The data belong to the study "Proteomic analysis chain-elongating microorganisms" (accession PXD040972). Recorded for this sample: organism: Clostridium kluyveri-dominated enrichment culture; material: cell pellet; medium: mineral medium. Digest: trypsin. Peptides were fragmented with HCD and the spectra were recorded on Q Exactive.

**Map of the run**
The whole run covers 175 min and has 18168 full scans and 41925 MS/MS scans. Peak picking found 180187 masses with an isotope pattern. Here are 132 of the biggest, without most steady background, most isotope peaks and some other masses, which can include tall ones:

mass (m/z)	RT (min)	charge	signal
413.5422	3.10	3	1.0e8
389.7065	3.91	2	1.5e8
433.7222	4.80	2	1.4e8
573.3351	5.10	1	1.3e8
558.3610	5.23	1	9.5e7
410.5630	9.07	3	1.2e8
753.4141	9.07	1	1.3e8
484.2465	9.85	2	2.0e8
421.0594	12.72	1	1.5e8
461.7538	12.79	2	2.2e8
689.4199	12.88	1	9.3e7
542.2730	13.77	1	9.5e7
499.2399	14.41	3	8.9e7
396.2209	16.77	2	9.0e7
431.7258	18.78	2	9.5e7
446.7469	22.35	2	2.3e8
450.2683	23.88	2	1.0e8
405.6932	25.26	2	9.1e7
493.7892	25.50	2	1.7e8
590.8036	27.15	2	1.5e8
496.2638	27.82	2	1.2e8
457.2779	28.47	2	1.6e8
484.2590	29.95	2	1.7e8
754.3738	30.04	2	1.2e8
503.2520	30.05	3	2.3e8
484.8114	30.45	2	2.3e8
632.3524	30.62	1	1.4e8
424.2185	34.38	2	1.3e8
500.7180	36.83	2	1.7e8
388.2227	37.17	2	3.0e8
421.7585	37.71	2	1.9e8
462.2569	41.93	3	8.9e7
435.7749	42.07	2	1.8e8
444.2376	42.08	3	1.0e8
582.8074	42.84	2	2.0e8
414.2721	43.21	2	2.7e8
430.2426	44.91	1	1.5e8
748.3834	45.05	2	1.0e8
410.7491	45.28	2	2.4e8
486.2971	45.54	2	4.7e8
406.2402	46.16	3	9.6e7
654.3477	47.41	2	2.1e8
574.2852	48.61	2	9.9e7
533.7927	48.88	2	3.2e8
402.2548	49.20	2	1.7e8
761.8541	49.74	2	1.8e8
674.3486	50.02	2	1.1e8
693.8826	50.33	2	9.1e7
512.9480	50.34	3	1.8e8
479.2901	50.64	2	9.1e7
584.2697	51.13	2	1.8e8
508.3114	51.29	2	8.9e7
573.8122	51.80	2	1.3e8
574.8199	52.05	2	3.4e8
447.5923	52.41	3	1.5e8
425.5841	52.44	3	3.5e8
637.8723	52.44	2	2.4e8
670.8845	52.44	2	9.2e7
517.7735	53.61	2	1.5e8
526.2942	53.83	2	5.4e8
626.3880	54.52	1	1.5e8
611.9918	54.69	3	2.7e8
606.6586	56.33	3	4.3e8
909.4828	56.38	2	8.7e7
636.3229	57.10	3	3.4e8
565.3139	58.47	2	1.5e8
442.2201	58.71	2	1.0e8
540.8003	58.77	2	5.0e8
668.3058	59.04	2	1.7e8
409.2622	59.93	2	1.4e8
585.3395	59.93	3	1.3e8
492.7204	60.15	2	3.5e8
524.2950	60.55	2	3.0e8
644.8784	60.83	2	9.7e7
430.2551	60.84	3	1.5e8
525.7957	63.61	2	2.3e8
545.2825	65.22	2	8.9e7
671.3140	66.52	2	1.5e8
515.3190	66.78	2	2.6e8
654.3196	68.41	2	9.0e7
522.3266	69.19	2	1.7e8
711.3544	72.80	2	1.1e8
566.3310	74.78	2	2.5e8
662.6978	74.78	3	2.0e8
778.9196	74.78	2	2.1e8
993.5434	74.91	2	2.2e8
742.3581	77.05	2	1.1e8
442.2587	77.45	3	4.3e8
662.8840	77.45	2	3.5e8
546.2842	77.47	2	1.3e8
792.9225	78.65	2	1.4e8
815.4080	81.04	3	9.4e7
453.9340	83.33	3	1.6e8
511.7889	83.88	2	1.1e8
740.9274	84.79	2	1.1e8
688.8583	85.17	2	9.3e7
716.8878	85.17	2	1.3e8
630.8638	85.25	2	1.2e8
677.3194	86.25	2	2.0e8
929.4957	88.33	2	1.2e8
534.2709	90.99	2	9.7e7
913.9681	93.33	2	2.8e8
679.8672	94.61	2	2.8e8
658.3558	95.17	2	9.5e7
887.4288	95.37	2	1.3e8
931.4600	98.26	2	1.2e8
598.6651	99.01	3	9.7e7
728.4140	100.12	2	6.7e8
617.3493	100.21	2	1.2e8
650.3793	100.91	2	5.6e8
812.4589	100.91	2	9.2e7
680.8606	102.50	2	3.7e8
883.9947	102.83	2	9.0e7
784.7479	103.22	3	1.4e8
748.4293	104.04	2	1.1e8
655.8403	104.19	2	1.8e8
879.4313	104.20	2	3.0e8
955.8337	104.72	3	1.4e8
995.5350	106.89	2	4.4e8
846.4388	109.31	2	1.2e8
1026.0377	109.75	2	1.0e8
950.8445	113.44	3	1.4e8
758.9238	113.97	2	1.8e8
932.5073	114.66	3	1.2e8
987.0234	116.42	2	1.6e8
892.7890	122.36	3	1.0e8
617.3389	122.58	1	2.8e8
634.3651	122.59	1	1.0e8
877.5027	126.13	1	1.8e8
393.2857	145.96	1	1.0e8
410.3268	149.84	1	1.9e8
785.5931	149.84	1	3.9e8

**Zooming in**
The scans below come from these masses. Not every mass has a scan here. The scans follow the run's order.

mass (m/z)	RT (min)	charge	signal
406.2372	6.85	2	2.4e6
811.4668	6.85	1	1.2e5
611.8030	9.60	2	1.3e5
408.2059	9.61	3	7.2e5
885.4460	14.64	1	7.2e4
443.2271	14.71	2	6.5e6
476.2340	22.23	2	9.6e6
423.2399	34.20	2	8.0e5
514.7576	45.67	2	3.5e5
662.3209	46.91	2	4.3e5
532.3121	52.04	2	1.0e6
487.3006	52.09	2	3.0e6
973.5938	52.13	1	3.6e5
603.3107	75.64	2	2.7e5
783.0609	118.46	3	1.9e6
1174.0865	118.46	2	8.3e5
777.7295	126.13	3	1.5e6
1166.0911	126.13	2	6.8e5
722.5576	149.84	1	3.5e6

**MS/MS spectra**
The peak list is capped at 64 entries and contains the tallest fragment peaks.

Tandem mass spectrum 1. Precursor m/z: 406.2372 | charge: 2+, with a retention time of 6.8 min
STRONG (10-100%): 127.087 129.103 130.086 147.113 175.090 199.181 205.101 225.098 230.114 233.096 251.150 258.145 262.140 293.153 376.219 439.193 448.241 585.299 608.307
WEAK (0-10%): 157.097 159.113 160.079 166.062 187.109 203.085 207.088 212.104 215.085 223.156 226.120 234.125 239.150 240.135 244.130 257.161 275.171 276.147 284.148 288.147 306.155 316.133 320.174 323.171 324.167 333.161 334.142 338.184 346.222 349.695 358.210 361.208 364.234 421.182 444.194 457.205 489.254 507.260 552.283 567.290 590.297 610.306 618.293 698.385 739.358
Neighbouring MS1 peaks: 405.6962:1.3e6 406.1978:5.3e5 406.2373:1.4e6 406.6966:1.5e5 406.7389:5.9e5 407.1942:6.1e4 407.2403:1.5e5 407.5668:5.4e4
Fragment assignments: 147.11 [y1 +K]; 262.14 [y2 +D]; 361.21 [y3 +V]; 448.24 [y4 +S]; 585.30 [y5 +H]; 293.15 [y5++]; 698.39 [y6 +L]; 349.70 [y6++]; 364.23 [b3 +LLH]; 129.10 [y1-H2O]; 130.09 [y1-NH3]; 244.13 [y2-H2O]; 567.29 [y5-H2O]; 284.15 [y5-H2O++]; 346.22 [b3-H2O]; 199.18 [a2]; 306.16 [int. HSV-H2O]; 320.17 [int. LHS-H2O]; 324.17 [int. HSV]; 338.18 [int. LHS]; 439.19 [int. HSVD]
Leading candidate: LLHSVDK (0.99)

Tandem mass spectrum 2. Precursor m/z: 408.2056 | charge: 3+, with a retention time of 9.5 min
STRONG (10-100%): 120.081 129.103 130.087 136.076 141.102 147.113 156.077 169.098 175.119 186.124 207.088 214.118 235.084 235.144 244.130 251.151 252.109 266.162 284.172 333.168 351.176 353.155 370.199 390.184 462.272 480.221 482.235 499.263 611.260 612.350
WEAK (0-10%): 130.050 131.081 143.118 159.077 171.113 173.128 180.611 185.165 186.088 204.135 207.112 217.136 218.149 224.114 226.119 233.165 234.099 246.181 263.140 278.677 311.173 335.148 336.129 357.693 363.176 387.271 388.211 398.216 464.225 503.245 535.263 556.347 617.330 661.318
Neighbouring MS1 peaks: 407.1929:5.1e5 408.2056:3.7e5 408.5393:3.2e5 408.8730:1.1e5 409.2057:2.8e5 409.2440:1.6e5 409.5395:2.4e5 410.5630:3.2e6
Fragment assignments: 147.11 [y1 +K]; 284.17 [y2 +H]; 398.22 [y3 +N]; 499.26 [y4 +T]; 612.35 [y5 +I]; 252.11 [b2 +HN]; 351.18 [b3 +V]; 480.22 [b4 +E]; 611.26 [b5 +M]; 129.10 [y1-H2O]; 130.09 [y1-NH3]; 266.16 [y2-H2O]; 482.24 [y4-NH3]; 234.10 [b2-H2O]; 235.08 [b2-NH3]; 333.17 [b3-H2O]; 224.11 [a2]; 186.12 [int. NV-CO]; 214.12 [int. NV]; 335.15 [int. TNH-H2O]; 353.16 [int. TNH]
Leading candidate: HNVEMITNHK (0.99)

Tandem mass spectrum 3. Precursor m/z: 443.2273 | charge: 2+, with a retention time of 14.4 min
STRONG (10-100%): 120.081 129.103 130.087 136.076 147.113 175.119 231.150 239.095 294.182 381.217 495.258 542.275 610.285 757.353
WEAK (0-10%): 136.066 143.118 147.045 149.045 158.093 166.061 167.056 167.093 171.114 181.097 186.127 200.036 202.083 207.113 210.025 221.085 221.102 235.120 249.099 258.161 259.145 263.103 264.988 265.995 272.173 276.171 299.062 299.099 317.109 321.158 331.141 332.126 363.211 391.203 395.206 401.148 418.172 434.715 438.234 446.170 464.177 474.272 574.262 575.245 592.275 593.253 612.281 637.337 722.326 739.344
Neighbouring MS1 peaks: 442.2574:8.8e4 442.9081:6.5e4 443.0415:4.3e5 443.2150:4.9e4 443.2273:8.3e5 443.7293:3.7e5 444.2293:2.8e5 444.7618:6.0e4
Fragment assignments: 147.11 [y1 +K]; 294.18 [y2 +F]; 381.22 [y3 +S]; 438.23 [y4 +G]; 495.26 [y5 +G]; 610.29 [y6 +D]; 757.35 [y7 +F]; 276.17 [b2 +KF]; 592.28 [b6]; 739.34 [b7 +F]; 129.10 [y1-H2O]; 130.09 [y1-NH3]; 593.25 [y6-NH3]; 258.16 [b2-H2O]; 259.15 [b2-NH3]; 574.26 [b6-H2O]; 575.25 [b6-NH3]; 434.72 [prec-NH3++]; 202.08 [int. GGS]; 263.10 [int. FD]; 317.11 [int. DGGS]; 120.08 [imm. F]
Leading candidate: KFDGGSFK (0.99)

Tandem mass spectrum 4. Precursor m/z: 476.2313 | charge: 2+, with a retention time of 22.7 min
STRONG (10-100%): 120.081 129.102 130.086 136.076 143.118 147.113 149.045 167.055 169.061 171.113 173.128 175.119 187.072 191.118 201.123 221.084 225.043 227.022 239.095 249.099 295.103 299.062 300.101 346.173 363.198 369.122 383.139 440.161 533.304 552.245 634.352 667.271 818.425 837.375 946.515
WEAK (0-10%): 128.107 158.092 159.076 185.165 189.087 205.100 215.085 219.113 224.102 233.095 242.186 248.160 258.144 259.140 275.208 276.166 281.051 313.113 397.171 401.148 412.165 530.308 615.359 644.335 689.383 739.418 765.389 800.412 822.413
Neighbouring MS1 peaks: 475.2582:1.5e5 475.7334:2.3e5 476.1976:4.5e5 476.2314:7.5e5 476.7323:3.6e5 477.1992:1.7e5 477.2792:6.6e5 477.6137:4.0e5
Fragment assignments: 175.12 [y1 +R]; 276.17 [y2 +T]; 363.20 [y3 +S]; 533.30 [y5 +GI]; 634.35 [y6 +T]; 765.39 [y7 +M]; 822.41 [y8 +G]; 187.07 [b2 +EG]; 158.09 [y1-NH3]; 259.14 [y2-NH3]; 346.17 [y3-NH3]; 169.06 [b2-H2O]; 300.10 [b3-H2O]; 401.15 [b4-H2O]; 159.08 [a2]; 258.14 [int. GIS]
Leading candidate: EGMTGISTR (0.99)

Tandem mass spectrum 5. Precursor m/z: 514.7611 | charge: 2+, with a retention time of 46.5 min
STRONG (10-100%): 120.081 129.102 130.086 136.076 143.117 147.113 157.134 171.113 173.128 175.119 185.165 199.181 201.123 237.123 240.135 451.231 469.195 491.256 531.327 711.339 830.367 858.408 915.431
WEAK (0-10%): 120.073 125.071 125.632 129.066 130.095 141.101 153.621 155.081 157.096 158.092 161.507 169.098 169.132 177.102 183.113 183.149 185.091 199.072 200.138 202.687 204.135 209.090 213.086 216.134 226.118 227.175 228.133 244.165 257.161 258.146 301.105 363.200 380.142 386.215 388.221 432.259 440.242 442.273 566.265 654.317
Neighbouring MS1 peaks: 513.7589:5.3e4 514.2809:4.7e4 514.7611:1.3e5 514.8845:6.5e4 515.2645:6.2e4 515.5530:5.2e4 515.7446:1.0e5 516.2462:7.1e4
Fragment assignments: 175.12 [y1 +R]; 363.20 [y3 +TS]; 491.26 [y4 +Q]; 654.32 [y5 +Y]; 711.34 [y6 +G]; 858.41 [y7 +F]; 915.43 [y8 +G]; 171.11 [b2 +LG]; 158.09 [y1-NH3]; 237.12 [y4-H2O++]; 143.12 [a2]; 120.08 [imm. F]; 136.08 [imm. Y]
Leading candidate: LGFGYQTSR (0.99)

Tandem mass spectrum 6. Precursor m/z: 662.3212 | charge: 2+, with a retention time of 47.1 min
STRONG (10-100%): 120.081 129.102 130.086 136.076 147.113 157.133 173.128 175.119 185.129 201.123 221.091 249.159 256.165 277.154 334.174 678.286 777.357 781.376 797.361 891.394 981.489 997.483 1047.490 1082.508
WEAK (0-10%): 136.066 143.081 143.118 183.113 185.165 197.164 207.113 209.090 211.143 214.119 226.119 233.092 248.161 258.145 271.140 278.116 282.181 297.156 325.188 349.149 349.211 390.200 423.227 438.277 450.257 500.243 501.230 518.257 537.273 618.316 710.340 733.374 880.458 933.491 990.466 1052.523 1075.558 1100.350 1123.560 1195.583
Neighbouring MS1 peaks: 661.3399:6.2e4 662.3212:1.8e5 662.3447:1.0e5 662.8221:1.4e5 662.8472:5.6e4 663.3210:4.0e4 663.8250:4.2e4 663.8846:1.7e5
Fragment assignments: 147.11 [y1 +K]; 390.20 [y3 +NE]; 518.26 [y4 +Q]; 678.29 [y5 +C[Carbamidomethyl]]; 777.36 [y6 +V]; 891.39 [y7 +N]; 990.47 [y8 +V]; 1047.49 [y9 +G]; 277.15 [b2 +IY]; 334.17 [b3 +G]; 129.10 [y1-H2O]; 130.09 [y1-NH3]; 258.15 [y2-H2O]; 500.24 [y4-H2O]; 501.23 [y4-NH3]; 249.16 [a2]; 214.12 [int. VN]; 221.09 [int. YG]; 271.14 [int. GVN]; 136.08 [imm. Y]
Leading candidate: IYGVNVC[Carbamidomethyl]QNEK (0.99)

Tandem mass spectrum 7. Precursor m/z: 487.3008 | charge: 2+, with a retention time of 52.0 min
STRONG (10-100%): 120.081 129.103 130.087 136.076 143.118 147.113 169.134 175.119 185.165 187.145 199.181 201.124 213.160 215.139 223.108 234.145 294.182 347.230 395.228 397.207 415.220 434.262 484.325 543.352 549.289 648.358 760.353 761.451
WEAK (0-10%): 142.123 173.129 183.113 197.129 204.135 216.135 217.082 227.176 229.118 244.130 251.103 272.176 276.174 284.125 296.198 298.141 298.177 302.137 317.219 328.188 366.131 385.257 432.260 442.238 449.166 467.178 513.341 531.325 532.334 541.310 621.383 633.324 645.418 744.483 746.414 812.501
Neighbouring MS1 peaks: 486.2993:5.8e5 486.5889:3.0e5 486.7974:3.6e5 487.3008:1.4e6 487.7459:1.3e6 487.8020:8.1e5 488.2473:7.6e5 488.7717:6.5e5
Fragment assignments: 147.11 [y1 +K]; 234.15 [y2 +S]; 347.23 [y3 +I]; 434.26 [y4 +S]; 549.29 [y5 +D]; 648.36 [y6 +V]; 213.16 [b2 +VI]; 129.10 [y1-H2O]; 130.09 [y1-NH3]; 216.14 [y2-H2O]; 185.17 [a2]; 284.13 [int. VDS-H2O]; 302.14 [int. VDS]; 328.19 [int. IVD]; 415.22 [int. IVDS]
Leading candidate: VIIVDSISK (0.99)

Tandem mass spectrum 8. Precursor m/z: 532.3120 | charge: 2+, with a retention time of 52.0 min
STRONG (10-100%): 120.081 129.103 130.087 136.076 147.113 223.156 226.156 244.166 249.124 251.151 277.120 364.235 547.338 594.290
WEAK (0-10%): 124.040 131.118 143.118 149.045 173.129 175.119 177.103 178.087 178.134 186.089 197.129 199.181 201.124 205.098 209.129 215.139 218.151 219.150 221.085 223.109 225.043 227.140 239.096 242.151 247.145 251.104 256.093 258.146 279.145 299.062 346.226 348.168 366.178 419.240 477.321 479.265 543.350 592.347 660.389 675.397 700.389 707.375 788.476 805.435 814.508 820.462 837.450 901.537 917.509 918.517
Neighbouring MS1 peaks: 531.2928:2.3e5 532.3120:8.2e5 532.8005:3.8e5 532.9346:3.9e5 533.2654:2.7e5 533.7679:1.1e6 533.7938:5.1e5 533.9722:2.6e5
Fragment assignments: 147.11 [y1 +K]; 244.17 [y2 +P]; 700.39 [y6]; 837.45 [y7 +H]; 364.24 [b3 +IIH]; 477.32 [b4 +I]; 592.35 [b5 +D]; 820.46 [b7 +ID]; 917.51 [b8 +P]; 129.10 [y1-H2O]; 130.09 [y1-NH3]; 226.16 [y2-H2O]; 227.14 [y2-NH3]; 346.23 [b3-H2O]; 199.18 [a2]; 366.18 [int. HID]; 479.27 [int. IHID]; 918.52 [b8 isotope]
Leading candidate: IIHIDIDPK (0.99)

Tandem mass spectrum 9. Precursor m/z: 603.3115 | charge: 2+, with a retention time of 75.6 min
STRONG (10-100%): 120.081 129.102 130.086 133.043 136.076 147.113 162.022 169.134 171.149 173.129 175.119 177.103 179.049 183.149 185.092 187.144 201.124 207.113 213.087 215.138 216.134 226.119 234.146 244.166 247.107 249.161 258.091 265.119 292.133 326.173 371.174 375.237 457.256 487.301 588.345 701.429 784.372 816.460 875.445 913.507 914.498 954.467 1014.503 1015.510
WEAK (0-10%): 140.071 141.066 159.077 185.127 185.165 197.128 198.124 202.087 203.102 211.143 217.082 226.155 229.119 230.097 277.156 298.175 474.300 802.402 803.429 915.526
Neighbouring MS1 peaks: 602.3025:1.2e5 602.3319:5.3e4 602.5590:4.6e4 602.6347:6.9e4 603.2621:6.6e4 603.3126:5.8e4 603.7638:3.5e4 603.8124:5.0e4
Fragment assignments: 175.12 [y1 +R]; 375.24 [y3 +SL]; 474.30 [y4 +V]; 588.35 [y5 +N]; 701.43 [y6 +I]; 816.46 [y7 +D]; 913.51 [y8 +P]; 457.26 [y8++]; 265.12 [a2]; 326.17 [int. PDI]; 136.08 [imm. Y]
Leading candidate: EYPDINVSLR (0.98)

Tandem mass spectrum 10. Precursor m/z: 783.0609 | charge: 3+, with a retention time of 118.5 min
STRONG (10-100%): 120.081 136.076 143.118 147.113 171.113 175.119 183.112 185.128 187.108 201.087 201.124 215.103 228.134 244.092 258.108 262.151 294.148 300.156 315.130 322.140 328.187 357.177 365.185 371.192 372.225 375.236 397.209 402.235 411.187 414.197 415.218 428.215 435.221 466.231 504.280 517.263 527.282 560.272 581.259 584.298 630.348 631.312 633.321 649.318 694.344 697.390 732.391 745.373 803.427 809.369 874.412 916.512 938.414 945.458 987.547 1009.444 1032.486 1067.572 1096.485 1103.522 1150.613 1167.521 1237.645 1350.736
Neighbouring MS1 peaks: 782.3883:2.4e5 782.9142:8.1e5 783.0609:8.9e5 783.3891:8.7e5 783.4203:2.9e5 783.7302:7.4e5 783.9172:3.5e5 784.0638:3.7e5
Fragment assignments: 147.11 [y1 +K]; 294.15 [y2 +M[Oxidation]]; 365.19 [y3 +A]; 466.23 [y4 +T]; 581.26 [y5 +D]; 694.34 [y6 +I]; 809.37 [y7 +D]; 938.41 [y8 +E]; 1009.44 [y9 +A]; 1096.49 [y10 +S]; 1167.52 [y11 +A]; 228.13 [b2 +IN]; 357.18 [b3 +E]; 428.22 [b4 +A]; 527.28 [b5 +V]; 584.30 [b6 +G]; 697.39 [b7 +I]; 1067.57 [b11]; 402.24 [y4-CH4SO]; 517.26 [y5-CH4SO]; 630.35 [y6-CH4SO]; 745.37 [y7-CH4SO]; 874.41 [y8-CH4SO]; 945.46 [y9-CH4SO]; 1032.49 [y10-CH4SO]; 1103.52 [y11-CH4SO]; 411.19 [b4-NH3]; 258.11 [int. AEG]; 300.16 [int. EAV]; 315.13 [int. NEA]; 371.19 [int. LAEG]; 414.20 [int. NEAV]
Leading candidate: INEAVGILAEGIASAEDIDTAM[Oxidation]K (0.99)

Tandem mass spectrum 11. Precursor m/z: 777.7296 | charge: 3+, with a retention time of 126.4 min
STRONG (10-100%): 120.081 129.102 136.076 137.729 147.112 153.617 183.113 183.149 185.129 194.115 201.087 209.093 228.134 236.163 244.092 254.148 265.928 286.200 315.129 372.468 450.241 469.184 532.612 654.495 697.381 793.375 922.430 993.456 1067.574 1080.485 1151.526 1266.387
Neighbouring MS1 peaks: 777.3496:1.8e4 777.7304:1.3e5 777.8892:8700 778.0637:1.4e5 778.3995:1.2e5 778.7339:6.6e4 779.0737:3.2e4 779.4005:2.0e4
Against scan 10, the neutral mass is about 15.99 Da lighter. Shared peaks include scan 10's b2, b7, b11 and y1. Shifted by that mass: scan 10's y4 to 450.24, y7 to 793.38, y9 to 993.46, y10 to 1080.49, y11 to 1151.53.
Fragment assignments: 147.11 [y1 +K]; 450.24 [y4 +TAM]; 793.38 [y7 +DID]; 993.46 [y9 +AE]; 1080.49 [y10 +S]; 1151.53 [y11 +A]; 228.13 [b2 +IN]; 697.38 [b7]; 1067.57 [b11]; 129.10 [y1-H2O]; 315.13 [int. NEA]
Leading candidate: INEAVGILAEGIASAEDIDTAMK (0.90)

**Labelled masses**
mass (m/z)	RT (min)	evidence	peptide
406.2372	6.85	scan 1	LLHSVDK
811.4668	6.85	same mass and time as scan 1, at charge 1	LLHSVDK
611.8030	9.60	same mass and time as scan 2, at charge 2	HNVEMITNHK
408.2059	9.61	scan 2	HNVEMITNHK
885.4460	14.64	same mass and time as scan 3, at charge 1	KFDGGSFK
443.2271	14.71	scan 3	KFDGGSFK
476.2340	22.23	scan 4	EGMTGISTR
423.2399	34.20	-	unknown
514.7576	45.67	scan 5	LGFGYQTSR
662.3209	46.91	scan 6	IYGVNVC[Carbamidomethyl]QNEK
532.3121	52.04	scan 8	IIHIDIDPK
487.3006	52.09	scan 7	VIIVDSISK
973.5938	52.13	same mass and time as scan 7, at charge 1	VIIVDSISK
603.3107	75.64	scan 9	EYPDINVSLR
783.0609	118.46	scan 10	INEAVGILAEGIASAEDIDTAM[Oxidation]K
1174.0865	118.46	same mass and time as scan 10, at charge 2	INEAVGILAEGIASAEDIDTAM[Oxidation]K
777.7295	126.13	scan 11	INEAVGILAEGIASAEDIDTAMK
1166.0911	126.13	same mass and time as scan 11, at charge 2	INEAVGILAEGIASAEDIDTAMK
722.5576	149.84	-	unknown